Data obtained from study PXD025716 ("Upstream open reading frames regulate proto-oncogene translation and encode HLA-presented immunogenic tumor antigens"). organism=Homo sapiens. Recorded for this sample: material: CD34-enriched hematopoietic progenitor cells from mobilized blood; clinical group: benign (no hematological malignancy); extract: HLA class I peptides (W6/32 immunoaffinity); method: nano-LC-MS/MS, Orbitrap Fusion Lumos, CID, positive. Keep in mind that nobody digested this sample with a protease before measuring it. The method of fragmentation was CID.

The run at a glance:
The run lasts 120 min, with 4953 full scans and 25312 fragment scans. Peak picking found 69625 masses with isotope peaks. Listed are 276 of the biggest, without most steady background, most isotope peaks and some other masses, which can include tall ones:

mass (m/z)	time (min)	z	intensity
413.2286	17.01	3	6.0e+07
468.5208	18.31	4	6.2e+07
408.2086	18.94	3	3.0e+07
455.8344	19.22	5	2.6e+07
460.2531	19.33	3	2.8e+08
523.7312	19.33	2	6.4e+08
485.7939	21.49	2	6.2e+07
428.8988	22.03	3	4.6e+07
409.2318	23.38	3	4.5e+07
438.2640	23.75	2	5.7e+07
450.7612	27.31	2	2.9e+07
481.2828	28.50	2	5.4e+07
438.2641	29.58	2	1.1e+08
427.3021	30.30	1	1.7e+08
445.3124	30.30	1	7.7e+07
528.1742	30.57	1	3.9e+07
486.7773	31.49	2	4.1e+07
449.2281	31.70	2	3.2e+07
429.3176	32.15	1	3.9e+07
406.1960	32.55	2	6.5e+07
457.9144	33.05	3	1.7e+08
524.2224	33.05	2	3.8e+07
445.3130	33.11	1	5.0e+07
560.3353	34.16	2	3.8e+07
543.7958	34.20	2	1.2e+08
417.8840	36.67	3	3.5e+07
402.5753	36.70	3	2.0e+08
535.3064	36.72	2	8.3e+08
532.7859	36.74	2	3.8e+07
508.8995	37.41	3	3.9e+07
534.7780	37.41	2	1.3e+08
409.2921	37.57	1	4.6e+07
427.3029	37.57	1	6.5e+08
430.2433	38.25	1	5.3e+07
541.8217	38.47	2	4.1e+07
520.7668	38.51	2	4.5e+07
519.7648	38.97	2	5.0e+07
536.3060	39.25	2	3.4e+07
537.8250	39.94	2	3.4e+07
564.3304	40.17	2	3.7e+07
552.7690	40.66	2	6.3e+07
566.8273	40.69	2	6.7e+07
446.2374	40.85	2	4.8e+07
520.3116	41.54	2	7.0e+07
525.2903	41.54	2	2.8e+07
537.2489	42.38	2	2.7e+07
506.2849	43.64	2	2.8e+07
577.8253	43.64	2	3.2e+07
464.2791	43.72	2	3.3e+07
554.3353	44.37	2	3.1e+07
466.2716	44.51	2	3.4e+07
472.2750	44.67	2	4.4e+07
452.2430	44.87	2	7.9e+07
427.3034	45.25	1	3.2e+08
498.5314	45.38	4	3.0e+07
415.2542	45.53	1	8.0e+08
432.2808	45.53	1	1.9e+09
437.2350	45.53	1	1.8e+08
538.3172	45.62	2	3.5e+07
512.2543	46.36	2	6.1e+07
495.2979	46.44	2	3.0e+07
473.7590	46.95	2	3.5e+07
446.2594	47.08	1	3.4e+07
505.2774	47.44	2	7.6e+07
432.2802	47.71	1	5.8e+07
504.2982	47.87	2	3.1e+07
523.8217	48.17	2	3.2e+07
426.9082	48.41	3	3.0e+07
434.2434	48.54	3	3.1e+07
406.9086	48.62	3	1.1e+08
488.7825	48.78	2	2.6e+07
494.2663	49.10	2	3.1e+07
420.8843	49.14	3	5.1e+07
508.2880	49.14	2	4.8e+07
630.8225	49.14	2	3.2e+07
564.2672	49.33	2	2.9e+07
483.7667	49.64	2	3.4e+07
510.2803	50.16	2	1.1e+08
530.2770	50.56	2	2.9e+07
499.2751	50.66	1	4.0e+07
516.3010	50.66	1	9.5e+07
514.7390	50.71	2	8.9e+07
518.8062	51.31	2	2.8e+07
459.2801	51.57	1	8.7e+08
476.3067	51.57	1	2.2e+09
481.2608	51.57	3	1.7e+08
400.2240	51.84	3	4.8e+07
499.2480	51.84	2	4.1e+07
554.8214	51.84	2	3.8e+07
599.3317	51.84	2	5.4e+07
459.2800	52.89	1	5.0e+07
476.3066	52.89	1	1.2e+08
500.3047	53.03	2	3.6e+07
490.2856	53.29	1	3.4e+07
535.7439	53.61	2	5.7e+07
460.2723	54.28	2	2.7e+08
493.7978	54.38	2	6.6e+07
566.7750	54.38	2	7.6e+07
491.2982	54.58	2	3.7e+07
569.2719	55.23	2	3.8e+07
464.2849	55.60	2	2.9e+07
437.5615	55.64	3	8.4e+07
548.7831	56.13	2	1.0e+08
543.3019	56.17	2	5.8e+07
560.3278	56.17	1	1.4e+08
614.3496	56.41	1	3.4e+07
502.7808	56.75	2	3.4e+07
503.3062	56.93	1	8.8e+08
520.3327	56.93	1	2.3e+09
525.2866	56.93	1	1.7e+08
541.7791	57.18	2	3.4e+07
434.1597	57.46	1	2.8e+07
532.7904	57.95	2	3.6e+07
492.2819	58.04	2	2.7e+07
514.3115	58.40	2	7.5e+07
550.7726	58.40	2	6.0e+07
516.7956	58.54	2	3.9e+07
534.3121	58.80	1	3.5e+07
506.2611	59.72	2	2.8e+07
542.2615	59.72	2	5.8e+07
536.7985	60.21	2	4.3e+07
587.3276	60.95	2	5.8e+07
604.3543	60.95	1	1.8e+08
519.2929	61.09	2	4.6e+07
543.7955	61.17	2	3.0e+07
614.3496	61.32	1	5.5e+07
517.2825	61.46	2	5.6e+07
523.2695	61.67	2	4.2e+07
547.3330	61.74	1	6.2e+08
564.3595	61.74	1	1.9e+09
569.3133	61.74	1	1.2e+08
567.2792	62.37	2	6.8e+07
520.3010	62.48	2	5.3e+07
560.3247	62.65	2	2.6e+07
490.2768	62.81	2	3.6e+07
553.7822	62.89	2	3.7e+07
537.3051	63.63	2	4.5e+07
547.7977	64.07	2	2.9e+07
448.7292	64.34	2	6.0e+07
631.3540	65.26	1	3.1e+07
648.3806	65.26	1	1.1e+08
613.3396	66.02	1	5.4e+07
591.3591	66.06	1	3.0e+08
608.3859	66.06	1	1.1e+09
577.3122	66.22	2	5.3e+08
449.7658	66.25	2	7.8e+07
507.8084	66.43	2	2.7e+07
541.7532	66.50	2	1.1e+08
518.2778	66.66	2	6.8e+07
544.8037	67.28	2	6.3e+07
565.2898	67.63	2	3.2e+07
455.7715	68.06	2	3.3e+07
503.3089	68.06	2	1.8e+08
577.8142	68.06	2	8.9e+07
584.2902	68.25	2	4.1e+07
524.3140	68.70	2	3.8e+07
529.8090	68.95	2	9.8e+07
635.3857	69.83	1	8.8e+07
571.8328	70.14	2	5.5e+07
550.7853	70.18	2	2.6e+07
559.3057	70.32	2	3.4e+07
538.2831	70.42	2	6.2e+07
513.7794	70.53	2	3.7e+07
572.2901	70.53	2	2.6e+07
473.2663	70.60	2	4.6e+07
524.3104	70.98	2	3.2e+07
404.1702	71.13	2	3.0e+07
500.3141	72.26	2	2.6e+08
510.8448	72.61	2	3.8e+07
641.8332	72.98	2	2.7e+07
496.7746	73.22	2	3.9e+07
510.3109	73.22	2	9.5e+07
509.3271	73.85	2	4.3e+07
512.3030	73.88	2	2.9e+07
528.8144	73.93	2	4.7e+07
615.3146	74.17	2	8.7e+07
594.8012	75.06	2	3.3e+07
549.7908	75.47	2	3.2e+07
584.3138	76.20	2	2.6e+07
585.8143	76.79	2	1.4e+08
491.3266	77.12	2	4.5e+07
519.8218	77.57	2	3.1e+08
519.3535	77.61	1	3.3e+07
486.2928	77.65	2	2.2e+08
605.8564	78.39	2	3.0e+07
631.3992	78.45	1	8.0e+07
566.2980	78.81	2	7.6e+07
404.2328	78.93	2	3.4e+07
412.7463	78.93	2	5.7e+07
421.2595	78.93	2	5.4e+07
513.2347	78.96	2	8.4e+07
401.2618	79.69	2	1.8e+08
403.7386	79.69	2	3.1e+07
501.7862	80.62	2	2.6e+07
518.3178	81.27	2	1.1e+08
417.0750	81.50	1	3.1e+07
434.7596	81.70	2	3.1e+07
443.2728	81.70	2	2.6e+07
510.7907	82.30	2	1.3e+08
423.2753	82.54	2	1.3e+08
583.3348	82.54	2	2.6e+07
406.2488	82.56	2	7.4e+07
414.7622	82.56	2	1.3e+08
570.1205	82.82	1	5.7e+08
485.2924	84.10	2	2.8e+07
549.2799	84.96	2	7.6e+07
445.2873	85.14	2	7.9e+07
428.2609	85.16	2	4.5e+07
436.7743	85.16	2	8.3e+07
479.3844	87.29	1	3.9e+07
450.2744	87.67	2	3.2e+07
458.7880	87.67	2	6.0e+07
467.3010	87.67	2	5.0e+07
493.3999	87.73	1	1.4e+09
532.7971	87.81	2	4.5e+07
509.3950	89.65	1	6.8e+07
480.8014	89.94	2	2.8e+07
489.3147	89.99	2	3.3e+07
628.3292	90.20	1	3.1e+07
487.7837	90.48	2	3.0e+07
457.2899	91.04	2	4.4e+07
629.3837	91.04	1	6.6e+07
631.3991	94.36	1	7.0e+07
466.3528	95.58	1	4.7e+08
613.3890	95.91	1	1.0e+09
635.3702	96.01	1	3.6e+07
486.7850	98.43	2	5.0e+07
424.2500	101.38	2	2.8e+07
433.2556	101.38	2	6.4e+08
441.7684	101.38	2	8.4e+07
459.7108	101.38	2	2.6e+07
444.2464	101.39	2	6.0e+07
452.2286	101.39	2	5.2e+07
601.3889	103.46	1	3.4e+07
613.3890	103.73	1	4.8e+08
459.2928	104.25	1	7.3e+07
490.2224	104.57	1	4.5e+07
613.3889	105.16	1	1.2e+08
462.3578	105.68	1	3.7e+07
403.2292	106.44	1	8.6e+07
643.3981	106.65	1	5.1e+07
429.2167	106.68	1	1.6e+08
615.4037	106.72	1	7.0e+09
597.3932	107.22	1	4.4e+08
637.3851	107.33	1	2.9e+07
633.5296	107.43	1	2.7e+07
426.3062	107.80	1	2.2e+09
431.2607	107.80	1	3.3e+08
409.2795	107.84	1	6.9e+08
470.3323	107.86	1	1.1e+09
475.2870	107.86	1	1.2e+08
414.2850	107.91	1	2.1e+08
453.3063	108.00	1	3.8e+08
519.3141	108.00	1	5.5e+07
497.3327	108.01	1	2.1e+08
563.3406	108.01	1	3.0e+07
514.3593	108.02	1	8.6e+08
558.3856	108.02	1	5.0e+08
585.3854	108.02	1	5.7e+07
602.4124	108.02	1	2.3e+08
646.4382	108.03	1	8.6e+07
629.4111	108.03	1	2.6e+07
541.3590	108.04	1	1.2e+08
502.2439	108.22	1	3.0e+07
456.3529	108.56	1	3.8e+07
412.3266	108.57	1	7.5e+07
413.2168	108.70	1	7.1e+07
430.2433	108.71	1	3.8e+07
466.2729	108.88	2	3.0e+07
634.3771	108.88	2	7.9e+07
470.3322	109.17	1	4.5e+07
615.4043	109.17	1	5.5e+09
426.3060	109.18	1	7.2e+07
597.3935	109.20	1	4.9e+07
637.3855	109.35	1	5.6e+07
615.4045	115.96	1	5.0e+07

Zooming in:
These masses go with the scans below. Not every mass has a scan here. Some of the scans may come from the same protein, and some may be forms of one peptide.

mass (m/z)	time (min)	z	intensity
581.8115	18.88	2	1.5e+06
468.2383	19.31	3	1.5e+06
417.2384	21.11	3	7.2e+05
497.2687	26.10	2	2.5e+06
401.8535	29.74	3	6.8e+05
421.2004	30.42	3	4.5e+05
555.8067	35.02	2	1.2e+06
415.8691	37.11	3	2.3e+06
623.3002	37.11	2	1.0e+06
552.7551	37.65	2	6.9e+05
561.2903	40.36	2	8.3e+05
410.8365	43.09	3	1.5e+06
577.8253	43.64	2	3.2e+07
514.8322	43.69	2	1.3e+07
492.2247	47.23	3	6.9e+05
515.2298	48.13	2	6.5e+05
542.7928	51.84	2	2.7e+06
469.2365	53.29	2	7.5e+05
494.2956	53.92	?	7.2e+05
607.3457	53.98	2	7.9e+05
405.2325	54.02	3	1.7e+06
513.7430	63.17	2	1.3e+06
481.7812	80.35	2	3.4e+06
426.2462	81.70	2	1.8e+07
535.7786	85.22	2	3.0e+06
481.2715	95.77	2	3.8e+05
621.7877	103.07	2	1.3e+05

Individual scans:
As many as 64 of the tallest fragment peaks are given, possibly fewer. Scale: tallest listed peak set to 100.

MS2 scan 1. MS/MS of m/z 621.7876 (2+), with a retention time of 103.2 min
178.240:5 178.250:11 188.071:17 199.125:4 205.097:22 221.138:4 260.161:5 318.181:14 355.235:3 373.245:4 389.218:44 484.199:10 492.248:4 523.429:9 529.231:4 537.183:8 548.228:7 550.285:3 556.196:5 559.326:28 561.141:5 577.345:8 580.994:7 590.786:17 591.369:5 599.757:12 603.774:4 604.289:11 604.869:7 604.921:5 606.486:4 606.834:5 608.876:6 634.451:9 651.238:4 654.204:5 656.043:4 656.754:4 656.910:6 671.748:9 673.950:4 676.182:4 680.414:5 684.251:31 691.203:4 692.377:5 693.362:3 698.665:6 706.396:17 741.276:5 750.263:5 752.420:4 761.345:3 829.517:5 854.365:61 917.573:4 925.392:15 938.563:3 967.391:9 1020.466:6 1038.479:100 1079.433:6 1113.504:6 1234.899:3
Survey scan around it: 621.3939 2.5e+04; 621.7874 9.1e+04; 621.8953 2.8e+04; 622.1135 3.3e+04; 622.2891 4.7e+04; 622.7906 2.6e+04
Assignment: EEDYFGLAIW - near certain, 99%
Fragment ions:
205.097,y1
318.181,y2
355.235,int. GLAI
389.218,y3
537.183,b4
559.326,y5
684.251,b5
706.396,y6
741.276,b6
854.365,b7
925.392,b8
1020.466,b9-H2O
1038.479,b9

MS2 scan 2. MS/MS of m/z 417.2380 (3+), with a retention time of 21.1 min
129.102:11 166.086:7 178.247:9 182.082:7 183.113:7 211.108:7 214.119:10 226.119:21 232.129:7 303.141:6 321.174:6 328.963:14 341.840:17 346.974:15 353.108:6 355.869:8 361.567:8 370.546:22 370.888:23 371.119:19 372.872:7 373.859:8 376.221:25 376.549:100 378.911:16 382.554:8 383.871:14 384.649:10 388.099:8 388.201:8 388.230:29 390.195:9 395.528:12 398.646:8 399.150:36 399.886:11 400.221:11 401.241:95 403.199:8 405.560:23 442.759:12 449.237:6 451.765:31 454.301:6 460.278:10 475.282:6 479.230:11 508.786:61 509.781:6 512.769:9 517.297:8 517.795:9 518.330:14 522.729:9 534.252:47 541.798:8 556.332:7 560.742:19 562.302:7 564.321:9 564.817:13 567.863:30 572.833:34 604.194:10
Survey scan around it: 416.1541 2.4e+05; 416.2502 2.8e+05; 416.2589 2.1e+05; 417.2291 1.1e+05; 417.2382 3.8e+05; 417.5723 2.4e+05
Assignment: RRFLLDTNKS - near certain, 98%
Fragment ions:
166.086,y3-NH3++
401.241,b6++
442.759,b7-H2O++
449.237,y4
451.765,b7++
460.278,b3
508.786,b8++
556.332,b4-NH3
564.321,b9-NH3++
572.833,b9++

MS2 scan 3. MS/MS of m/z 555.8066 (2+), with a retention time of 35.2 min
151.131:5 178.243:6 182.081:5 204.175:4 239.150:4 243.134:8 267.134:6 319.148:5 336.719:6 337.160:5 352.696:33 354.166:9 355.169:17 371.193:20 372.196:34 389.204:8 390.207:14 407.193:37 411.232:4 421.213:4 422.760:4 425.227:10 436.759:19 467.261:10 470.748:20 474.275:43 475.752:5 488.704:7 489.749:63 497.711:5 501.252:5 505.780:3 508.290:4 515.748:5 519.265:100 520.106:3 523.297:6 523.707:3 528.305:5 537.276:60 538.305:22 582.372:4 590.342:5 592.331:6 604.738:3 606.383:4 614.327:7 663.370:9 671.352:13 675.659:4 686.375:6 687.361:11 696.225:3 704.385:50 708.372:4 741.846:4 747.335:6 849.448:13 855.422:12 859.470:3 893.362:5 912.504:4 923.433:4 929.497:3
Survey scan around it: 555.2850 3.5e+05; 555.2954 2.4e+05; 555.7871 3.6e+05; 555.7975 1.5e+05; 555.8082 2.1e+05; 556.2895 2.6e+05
Assignment: VRFLRAEGY - very likely, 90%
Fragment ions:
182.081,y1
239.150,b2-NH3
336.719,b5++
436.759,b7++
708.372,y6
912.504,b8-NH3

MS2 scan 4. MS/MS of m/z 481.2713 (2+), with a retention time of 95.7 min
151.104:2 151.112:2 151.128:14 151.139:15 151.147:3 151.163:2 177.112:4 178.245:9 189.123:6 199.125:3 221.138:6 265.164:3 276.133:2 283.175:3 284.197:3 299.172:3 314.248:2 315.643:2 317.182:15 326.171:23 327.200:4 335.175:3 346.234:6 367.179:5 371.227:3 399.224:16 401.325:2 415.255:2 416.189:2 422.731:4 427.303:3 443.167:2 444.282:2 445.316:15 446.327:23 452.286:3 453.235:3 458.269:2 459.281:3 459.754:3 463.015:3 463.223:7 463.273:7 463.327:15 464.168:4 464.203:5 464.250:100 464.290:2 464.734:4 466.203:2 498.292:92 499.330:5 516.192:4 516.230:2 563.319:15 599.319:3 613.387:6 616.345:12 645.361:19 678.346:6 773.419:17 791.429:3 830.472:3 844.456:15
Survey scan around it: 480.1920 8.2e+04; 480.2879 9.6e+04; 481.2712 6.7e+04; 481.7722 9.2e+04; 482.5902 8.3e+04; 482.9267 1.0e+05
Assignment: GLLDVFQAV - near certain, 99%
Fragment ions:
189.123,y2
276.133,int. FQ
284.197,b3
299.172,y3-H2O
317.182,y3
371.227,a4
399.224,b4
464.250,y4
498.292,b5
563.319,y5
645.361,b6
678.346,y6
773.419,b7
791.429,y7
844.456,b8

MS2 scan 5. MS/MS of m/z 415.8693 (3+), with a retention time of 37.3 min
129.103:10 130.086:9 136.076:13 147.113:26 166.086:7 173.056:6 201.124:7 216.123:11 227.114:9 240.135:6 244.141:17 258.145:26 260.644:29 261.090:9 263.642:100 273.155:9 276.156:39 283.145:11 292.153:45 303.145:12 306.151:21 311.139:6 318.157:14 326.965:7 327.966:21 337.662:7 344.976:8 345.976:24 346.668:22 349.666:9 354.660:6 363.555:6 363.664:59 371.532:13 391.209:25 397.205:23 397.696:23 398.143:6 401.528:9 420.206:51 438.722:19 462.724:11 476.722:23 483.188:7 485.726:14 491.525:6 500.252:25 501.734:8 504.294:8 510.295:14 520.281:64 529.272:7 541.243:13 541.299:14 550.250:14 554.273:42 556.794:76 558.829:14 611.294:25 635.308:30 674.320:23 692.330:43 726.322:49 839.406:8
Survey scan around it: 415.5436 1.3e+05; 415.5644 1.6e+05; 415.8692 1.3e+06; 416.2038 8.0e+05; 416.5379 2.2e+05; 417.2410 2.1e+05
Assignment: SRFYGDLMEK - near certain, 99%
Fragment ions:
129.103,y1-H2O
130.086,y1-NH3
136.076,imm. Y
147.113,y1
173.056,int. GD
227.114,b2-NH3
244.141,b2
258.145,y2-H2O
260.644,y4++
261.090,int. ME
276.156,y2
283.145,int. FY-CO
306.151,b5++
311.139,int. FY
318.157,y5++
337.662,y6-H2O++
346.668,y6++
354.660,b6-H2O++
363.664,b6++
391.209,b3
420.206,b7++
476.722,b8-H2O++
483.188,int. FYGD
485.726,b8++
501.734,y8++
520.281,y4
541.243,b9-H2O++
550.250,b9++
554.273,b4
611.294,b5
635.308,y5
674.320,y6-H2O
692.330,y6
726.322,b6
839.406,b7

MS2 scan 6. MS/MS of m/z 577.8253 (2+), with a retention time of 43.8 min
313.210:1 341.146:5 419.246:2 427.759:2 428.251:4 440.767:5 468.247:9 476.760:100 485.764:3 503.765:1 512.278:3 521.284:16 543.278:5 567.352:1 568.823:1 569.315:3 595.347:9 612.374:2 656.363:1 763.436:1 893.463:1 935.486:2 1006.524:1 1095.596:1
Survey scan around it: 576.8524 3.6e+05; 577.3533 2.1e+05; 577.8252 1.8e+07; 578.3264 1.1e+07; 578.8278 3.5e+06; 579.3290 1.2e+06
Assignment: RRWLPAGDAL - near certain, 99%
Fragment ions:
313.210,b2
341.146,int. PAGD
419.246,b7++
468.247,b8-NH3++
476.760,b8++
503.765,b9-NH3++
512.278,b9++
543.278,y6
568.823,prec-H2O++
569.315,prec-NH3++
595.347,b4-NH3
612.374,b4
656.363,y7
763.436,b6-NH3
935.486,b8-NH3
1006.524,b9-NH3

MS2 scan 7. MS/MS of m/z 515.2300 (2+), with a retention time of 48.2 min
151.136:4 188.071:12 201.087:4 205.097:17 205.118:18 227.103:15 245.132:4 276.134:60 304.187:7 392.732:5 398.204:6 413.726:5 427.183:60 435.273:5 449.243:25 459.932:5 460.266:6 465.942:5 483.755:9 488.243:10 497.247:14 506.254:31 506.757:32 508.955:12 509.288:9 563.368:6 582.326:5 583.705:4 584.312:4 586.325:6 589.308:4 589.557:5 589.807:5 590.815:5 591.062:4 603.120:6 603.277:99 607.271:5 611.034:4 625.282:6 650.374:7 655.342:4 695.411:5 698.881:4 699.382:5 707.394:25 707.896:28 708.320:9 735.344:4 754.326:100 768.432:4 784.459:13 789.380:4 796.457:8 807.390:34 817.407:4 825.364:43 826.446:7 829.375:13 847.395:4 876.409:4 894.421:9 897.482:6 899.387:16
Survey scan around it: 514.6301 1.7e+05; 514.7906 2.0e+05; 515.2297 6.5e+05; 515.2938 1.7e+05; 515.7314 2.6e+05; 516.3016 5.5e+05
Assignment: AEPEPTEAW - near certain, 99%
Fragment ions:
201.087,b2
205.097,y1
227.103,int. EP
276.134,y2
427.183,b4
603.277,y5
607.271,b6-H2O
625.282,b6
754.326,b7
825.364,b8
829.375,y7

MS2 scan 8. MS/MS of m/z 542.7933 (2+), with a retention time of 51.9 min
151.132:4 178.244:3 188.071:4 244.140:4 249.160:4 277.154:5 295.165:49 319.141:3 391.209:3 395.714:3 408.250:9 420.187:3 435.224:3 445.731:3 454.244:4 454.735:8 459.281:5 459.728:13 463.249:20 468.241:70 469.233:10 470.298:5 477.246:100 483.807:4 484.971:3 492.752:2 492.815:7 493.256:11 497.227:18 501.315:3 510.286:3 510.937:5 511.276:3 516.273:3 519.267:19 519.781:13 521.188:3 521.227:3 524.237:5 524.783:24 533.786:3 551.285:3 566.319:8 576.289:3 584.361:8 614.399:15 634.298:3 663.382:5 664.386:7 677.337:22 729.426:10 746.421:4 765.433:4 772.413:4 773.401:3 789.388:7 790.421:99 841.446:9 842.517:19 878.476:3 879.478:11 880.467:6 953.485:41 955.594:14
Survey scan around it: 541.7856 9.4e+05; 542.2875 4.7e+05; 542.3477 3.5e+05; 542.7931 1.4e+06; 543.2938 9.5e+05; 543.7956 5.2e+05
Assignment: SRFQGTLYL - near certain, 99%
Fragment ions:
244.140,b2
277.154,y2-H2O
295.165,y2
391.209,b3
395.714,b7++
408.250,y3
435.224,int. GTLY
468.241,b8-H2O++
477.246,b8++
519.267,b4
533.786,prec-H2O++
566.319,y5
576.289,b5
677.337,b6
772.413,b7-H2O
773.401,b7-NH3
790.421,b7
841.446,y7
953.485,b8
Likely co-fragmented peptide: KLLDLQVRV [z=2] - b4 470.298, y4 501.315, y5 614.399, y6 729.426, y8 955.594

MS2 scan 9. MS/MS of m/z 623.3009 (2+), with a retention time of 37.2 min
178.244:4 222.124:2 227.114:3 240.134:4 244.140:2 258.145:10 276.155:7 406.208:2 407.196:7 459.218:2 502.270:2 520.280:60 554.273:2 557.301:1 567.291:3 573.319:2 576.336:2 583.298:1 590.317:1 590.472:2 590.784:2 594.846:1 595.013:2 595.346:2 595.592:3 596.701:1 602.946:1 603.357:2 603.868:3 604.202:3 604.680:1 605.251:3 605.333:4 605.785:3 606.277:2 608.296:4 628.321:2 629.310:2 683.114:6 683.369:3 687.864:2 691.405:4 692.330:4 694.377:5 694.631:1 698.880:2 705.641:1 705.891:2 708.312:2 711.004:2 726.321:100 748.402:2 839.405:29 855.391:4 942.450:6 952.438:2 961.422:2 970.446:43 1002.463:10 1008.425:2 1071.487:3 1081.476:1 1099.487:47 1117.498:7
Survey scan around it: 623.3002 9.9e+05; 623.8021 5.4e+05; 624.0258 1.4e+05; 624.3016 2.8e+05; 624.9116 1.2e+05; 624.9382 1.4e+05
The same neutral mass as scan 5, in a different charge state and at about the same time. The peaks in common include scan 5's b2, b4, b6, b7, y2, y4 and y6.
Assignment: SRFYGDLMEK - near certain, 99%
Fragment ions:
227.114,b2-NH3
244.140,b2
258.145,y2-H2O
276.155,y2
407.196,y3
502.270,y4-H2O
520.280,y4
554.273,b4
692.330,y6
708.312,b6-H2O
726.321,b6
839.405,b7
855.391,y7
942.450,a8
952.438,b8-H2O
970.446,b8
1002.463,y8
1071.487,a9
1081.476,b9-H2O
1099.487,b9

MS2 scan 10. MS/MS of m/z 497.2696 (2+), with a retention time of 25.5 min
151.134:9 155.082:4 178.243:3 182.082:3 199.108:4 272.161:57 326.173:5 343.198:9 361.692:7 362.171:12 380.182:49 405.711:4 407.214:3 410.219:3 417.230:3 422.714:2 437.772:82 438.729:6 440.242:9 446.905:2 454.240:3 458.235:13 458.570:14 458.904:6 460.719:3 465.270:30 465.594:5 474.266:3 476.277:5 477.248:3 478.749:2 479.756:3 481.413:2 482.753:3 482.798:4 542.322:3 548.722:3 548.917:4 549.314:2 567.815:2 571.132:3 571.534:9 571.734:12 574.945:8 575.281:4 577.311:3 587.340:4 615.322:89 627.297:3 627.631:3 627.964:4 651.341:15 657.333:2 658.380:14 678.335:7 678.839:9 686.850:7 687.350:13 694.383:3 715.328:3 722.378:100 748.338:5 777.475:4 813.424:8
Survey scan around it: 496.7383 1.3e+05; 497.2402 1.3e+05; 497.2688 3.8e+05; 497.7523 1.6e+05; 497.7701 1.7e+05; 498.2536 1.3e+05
Assignment: no peptide assigned
Several fragments fit a peptide of similar m/z: RM(+15.99)LPHAPGV [z=2] - y3 272.161, y4 343.198, b3 417.230, y6 577.311, b5 651.341, b6 722.378

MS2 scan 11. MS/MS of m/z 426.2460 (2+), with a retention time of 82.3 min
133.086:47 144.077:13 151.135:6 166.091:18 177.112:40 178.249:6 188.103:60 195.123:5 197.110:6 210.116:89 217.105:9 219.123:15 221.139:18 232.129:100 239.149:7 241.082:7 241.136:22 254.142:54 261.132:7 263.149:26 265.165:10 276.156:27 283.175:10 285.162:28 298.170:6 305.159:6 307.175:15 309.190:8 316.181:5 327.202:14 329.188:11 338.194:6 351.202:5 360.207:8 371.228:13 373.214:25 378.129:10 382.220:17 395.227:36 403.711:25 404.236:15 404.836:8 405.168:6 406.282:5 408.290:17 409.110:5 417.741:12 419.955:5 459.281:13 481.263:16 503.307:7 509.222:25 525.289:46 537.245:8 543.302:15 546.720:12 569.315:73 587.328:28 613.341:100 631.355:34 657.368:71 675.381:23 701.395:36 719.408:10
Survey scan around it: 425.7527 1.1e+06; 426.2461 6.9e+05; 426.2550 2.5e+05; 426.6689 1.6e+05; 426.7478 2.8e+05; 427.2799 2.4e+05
Assignment: unidentified

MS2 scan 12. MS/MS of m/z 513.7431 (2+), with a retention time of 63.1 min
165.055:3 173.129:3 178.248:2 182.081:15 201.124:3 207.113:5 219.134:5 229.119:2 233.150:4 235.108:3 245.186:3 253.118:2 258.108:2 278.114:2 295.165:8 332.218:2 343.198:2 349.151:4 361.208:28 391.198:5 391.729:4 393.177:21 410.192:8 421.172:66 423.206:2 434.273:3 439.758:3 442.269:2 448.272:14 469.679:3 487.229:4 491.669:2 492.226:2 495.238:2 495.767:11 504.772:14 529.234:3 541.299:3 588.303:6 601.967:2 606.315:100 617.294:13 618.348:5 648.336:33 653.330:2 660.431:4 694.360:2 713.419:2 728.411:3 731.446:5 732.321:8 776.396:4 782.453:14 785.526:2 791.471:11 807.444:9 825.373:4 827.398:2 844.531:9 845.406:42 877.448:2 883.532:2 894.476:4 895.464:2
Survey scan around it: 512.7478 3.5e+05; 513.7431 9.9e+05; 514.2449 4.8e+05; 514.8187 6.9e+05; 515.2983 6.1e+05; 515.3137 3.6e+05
Assignment: AEGYPVDLY - near certain, 99%
Fragment ions:
182.081,y1
201.124,int. DL-CO
229.119,int. DL
258.108,b3
295.165,y2
393.177,a4
410.192,y3
421.172,b4
588.303,y5-H2O
606.315,y5
617.294,b6
732.321,b7
827.398,b8-H2O
845.406,b8

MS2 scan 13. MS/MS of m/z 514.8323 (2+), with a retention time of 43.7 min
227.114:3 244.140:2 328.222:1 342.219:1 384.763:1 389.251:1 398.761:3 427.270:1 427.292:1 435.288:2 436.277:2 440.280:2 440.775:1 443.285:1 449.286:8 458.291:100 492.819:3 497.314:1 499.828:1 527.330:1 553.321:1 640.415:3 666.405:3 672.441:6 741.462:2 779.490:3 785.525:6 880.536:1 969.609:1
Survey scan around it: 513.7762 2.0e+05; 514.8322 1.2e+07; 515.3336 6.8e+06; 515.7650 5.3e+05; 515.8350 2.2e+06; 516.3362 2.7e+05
Assignment: SRIGLLTRI - near certain, 99%
Fragment ions:
227.114,b2-NH3
244.140,b2
328.222,int. LLT
389.251,y3
440.280,b8-H2O++
440.775,b8-NH3++
449.286,b8++
527.330,b5
640.415,b6
672.441,y6
741.462,b7
785.525,y7
880.536,b8-NH3

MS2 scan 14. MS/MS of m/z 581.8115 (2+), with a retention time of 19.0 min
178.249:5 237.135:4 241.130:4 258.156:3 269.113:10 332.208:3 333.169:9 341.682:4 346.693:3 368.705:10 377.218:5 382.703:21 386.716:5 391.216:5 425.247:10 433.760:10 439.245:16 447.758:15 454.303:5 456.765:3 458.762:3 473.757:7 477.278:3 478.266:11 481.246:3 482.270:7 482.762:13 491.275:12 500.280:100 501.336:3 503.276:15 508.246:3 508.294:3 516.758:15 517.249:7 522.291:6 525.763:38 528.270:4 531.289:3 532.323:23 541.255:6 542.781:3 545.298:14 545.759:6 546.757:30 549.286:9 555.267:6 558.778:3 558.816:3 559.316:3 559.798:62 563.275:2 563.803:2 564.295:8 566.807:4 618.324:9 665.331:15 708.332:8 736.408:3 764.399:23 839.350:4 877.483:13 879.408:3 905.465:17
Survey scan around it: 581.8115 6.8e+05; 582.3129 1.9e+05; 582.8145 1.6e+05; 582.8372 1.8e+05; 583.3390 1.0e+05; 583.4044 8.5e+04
Assignment: TRMRHVISY - near certain, 99%
Fragment ions:
241.130,b2-NH3
258.156,b2
269.113,y2
333.169,b5-NH3++
341.682,b5++
382.703,b6-NH3++
391.216,b6++
439.245,b7-NH3++
447.758,b7++
482.270,b8-H2O++
482.762,b8-NH3++
491.275,b8++
528.270,b4-NH3
531.289,y8++
545.298,b4
618.324,y5
665.331,b5-NH3
764.399,b6-NH3
877.483,b7-NH3
905.465,y7

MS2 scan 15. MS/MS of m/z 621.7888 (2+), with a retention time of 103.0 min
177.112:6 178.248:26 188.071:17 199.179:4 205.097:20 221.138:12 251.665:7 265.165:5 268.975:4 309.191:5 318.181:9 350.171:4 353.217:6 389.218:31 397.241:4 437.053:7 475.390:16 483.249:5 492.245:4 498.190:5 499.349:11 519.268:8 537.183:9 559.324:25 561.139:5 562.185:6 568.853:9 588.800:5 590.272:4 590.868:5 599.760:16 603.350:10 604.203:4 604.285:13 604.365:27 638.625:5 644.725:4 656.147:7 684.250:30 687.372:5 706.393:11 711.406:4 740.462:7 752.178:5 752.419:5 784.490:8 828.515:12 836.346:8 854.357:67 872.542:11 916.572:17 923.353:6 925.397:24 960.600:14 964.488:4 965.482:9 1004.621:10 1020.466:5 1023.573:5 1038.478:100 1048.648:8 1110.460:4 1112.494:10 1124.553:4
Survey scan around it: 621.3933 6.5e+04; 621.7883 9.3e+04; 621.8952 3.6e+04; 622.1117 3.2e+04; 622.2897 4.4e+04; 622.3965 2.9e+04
Same precursor as scan 1 and at about the same time. Shared peaks include that scan's b7, b8, b9, y1, y2, y3, y5 and y6.
Assignment: EEDYFGLAIW - near certain, 99%
Fragment ions:
205.097,y1
318.181,y2
389.218,y3
537.183,b4
559.324,y5
684.250,b5
706.393,y6
836.346,b7-H2O
854.357,b7
925.397,b8
1020.466,b9-H2O
1038.478,b9

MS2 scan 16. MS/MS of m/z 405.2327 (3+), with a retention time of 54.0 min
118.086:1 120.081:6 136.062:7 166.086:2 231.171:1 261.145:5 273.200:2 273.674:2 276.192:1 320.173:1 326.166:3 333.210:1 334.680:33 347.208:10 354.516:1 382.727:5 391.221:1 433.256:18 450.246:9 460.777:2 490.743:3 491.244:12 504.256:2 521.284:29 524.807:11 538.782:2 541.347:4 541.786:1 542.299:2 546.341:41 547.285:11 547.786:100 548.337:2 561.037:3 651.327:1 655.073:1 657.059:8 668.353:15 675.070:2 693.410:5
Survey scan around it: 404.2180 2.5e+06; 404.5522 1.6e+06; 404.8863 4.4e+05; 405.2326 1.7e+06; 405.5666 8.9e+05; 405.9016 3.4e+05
Assignment: RYLLFARQF - near certain, 99%
Fragment ions:
120.081,imm. F
166.086,y1
261.145,y4++
273.674,b4++
320.173,b2
326.166,y5-NH3++
334.680,y5++
347.208,b5++
382.727,b6++
391.221,y6++
433.256,b3
450.246,y3
460.777,b7++
504.256,y4-NH3
521.284,y4
524.807,b8++
546.341,b4
651.327,y5-NH3
668.353,y5
693.410,b5

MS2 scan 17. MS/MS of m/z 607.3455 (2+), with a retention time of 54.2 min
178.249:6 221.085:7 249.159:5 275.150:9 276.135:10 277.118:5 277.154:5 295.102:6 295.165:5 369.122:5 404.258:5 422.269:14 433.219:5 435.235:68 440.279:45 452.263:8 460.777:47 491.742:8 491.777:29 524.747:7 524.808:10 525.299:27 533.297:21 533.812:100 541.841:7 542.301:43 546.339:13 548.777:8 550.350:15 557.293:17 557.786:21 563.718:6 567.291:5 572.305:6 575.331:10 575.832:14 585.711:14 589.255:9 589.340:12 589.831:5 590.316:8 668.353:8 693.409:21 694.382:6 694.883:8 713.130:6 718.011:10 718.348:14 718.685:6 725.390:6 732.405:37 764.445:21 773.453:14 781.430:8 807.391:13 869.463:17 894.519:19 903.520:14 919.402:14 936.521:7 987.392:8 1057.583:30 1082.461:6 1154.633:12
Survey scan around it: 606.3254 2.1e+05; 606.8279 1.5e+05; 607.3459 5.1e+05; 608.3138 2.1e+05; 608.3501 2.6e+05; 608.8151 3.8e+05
Same neutral mass as scan 16, at another charge and at about the same time. Shared peaks include scan 16's b4, b5, b7++, b8++ and y5.
Assignment: RYLLFARQF - near certain, 99%
Fragment ions:
276.135,y2-H2O
277.118,y2-NH3
433.219,y3-NH3
452.263,b7-NH3++
460.777,b7++
524.808,b8++
546.339,b4
668.353,y5
693.409,b5
764.445,b6
781.430,y6
894.519,y7
903.520,b7-NH3
1057.583,y8

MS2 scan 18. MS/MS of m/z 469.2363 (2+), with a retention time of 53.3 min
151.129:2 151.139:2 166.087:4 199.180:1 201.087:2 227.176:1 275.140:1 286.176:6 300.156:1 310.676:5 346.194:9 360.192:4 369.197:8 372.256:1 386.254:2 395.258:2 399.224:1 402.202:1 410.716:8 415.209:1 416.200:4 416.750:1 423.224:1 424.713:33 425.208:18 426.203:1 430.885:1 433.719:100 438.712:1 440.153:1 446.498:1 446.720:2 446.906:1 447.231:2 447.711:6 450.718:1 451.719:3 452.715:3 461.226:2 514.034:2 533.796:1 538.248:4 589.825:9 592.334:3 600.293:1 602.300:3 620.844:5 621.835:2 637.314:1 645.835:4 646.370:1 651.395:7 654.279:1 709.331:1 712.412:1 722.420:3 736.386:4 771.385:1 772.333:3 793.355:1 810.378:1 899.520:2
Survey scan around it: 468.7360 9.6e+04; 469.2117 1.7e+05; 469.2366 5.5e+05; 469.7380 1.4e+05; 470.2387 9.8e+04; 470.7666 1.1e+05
Assignment: ALDVSNTAF - toss-up, 55%
Fragment ions:
166.087,y1
300.156,b3
399.224,b4
600.293,b6

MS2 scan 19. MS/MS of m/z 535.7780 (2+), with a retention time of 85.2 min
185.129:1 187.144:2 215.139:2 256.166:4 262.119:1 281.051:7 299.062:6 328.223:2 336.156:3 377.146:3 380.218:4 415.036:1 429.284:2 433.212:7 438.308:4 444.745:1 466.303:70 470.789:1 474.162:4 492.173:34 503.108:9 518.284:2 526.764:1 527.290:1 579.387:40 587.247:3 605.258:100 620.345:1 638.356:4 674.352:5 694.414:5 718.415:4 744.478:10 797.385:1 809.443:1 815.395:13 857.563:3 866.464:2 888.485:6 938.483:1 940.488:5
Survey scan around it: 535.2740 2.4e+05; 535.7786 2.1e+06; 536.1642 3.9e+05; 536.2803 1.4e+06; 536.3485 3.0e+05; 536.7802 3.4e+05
Assignment: ALAPILDDGW - near certain, 99%
Fragment ions:
185.129,b2
256.166,b3
262.119,y2
377.146,y3
438.308,a5
466.303,b5
474.162,y4-H2O
492.173,y4
579.387,b6
587.247,y5-H2O
605.258,y5
694.414,b7
797.385,y7-H2O
809.443,b8
815.395,y7
866.464,b9

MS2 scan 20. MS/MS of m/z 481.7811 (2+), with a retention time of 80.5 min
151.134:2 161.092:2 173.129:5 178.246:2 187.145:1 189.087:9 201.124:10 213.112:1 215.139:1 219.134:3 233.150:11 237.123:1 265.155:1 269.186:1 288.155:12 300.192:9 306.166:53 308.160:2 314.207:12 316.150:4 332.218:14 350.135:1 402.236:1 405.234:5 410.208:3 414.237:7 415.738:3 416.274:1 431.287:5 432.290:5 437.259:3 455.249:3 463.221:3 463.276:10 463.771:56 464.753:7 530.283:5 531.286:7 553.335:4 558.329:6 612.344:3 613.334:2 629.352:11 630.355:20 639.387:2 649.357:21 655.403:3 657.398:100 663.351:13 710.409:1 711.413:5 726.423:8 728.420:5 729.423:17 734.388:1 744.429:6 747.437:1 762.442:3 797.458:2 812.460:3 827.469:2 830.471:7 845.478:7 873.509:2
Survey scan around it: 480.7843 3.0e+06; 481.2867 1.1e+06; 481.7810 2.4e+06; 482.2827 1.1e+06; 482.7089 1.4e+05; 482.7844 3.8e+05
Assignment: TVLPFVSTV - near certain, 99%
Fragment ions:
161.092,int. ST-CO
173.129,a2
189.087,int. ST
201.124,b2
219.134,y2
288.155,y3-H2O
306.166,y3
314.207,b3
405.234,y4
558.329,b5
639.387,b6-H2O
649.357,y6
657.398,b6
726.423,b7-H2O
744.429,b7
762.442,y7
827.469,b8-H2O
845.478,b8

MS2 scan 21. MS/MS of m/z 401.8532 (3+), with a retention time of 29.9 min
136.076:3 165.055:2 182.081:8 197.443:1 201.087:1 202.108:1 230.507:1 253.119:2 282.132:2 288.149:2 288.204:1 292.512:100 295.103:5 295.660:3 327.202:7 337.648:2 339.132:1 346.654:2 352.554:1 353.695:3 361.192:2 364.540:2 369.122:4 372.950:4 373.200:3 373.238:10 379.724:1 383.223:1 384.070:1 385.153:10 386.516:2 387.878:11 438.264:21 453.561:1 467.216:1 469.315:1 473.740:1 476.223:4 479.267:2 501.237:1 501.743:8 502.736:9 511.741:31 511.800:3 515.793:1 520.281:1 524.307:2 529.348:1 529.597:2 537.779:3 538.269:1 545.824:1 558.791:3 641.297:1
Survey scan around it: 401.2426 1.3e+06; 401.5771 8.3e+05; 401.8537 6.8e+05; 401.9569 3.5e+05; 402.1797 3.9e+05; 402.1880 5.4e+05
Assignment: GRFDSEKMAY - near certain, 99%
Fragment ions:
136.076,imm. Y
182.081,y1
253.119,y2
282.132,b5++
337.648,b6-H2O++
346.654,b6++
467.216,b8-H2O++
476.223,b4
502.736,b9-H2O++
511.741,b9++
641.297,y5

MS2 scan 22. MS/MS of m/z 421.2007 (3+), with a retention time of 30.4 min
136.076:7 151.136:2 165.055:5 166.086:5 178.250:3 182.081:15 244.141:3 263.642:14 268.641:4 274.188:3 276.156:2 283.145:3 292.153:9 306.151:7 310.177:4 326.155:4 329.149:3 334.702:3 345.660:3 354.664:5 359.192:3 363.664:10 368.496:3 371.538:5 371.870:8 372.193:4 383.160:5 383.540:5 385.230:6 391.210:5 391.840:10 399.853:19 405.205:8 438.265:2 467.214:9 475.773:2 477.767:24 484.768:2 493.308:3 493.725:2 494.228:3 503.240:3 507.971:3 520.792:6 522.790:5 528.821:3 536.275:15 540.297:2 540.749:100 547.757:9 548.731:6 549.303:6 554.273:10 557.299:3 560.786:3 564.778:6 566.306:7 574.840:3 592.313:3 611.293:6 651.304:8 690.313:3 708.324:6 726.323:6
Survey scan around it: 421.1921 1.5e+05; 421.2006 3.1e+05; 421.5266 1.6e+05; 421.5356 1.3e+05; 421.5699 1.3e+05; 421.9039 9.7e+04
Compared with scan 9, this peptide measures about 15.99 Da heavier. Shared peaks include scan 9's b2, b4, b6 and y2. Moved by the same mass: that scan's y4 to 536.275, y6 to 708.324.
Assignment: SRFYGDLM(+15.99)EK - near certain, 99%
Fragment ions:
136.076,imm. Y
244.141,b2
268.641,y4++
276.156,y2
306.151,b5++
326.155,y5++
345.660,y6-H2O++
354.664,y6++
359.192,y3-CH4SO
363.664,b6++
391.210,b3
493.725,b8++
494.228,b8++ isotope
536.275,y4
554.273,b4
611.293,b5
651.304,y5
690.313,y6-H2O
708.324,y6
726.323,b6

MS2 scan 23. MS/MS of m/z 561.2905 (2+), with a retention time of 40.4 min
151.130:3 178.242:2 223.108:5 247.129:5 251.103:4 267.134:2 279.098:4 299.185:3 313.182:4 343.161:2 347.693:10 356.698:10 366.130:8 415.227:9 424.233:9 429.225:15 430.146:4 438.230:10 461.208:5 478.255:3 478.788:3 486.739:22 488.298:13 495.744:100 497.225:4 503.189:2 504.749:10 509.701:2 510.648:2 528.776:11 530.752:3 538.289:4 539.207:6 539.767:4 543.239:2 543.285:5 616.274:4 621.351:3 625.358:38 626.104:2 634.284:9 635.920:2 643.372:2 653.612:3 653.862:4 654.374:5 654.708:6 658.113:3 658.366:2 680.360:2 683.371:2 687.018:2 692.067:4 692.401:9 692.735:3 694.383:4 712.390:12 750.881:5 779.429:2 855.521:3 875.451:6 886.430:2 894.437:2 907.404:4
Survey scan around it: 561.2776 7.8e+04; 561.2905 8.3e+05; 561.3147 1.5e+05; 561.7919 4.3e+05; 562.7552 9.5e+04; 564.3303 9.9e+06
Assignment: ARFLHSYDL - near certain, 99%
Fragment ions:
223.108,int. SY-CO
247.129,y2
251.103,int. SY
279.098,int. YD
313.182,b5++
347.693,b6-H2O++
356.698,b6++
366.130,int. SYD
429.225,b7-H2O++
438.230,b7++
486.739,b8-H2O++
488.298,b4
495.744,b8++
497.225,y4
503.189,int. HSYD
616.274,y5-H2O
625.358,b5
634.284,y5
694.383,b6-H2O
712.390,b6
875.451,b7
894.437,y7
Likely co-fragmented peptide: NEVVAGIKEY [z=2] - b3 343.161, y6 680.360, b7 683.371, y7 779.429

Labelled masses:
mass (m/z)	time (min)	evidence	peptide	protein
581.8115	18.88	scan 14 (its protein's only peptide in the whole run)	TRMRHVISY	UQCRQ (rests on one peptide)
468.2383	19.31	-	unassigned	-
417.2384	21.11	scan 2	RRFLLDTNKS	MCM6
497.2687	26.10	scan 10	unassigned	-
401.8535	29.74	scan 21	GRFDSEKMAY	CLCN7
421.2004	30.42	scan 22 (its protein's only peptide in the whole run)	SRFYGDLM(+15.99)EK	DDX23 (rests on one peptide)
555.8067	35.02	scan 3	VRFLRAEGY	ITGB7
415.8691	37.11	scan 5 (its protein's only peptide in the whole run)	SRFYGDLMEK	DDX23 (rests on one peptide)
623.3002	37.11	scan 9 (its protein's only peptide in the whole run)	SRFYGDLMEK	DDX23 (rests on one peptide)
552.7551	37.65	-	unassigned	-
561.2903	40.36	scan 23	ARFLHSYDL	ZBTB7B
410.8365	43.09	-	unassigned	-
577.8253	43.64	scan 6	RRWLPAGDAL	EEF2
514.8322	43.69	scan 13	SRIGLLTRI	MCM6
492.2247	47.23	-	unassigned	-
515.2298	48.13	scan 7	AEPEPTEAW	EPB41
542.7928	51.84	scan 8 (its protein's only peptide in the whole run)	SRFQGTLYL	DXO (rests on one peptide)
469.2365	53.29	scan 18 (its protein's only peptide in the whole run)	ALDVSNTAF (uncertain)	CTAGE15 (or a close relative), if the peptide is right (rests on one peptide)
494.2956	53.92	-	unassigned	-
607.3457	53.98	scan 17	RYLLFARQF	MCM6
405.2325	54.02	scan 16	RYLLFARQF	MCM6
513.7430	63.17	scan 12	AEGYPVDLY	ITGB7
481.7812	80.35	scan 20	TVLPFVSTV	ITGB7
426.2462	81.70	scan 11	unassigned	-
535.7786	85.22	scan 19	ALAPILDDGW	ITGB7
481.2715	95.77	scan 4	GLLDVFQAV	PTPRE
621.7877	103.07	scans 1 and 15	EEDYFGLAIW	EPB41

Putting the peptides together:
- Scans 1, 7 and 15: 2 peptides of Protein 4.1 (EPB41, P11171). These scans cover residues 247-256 and 606-614 of its 864 residues.
- Scans 2, 13, 16 and 17: 3 peptides of DNA replication licensing factor MCM6 (MCM6, Q14566). These scans cover residues 129-137, 189-198 and 574-582 of its 821 residues.
- Scans 3, 12, 19 and 20: 4 peptides of Integrin beta-7 (ITGB7, P26010). These scans cover residues 142-155, 200-208 and 678-687 of its 798 residues.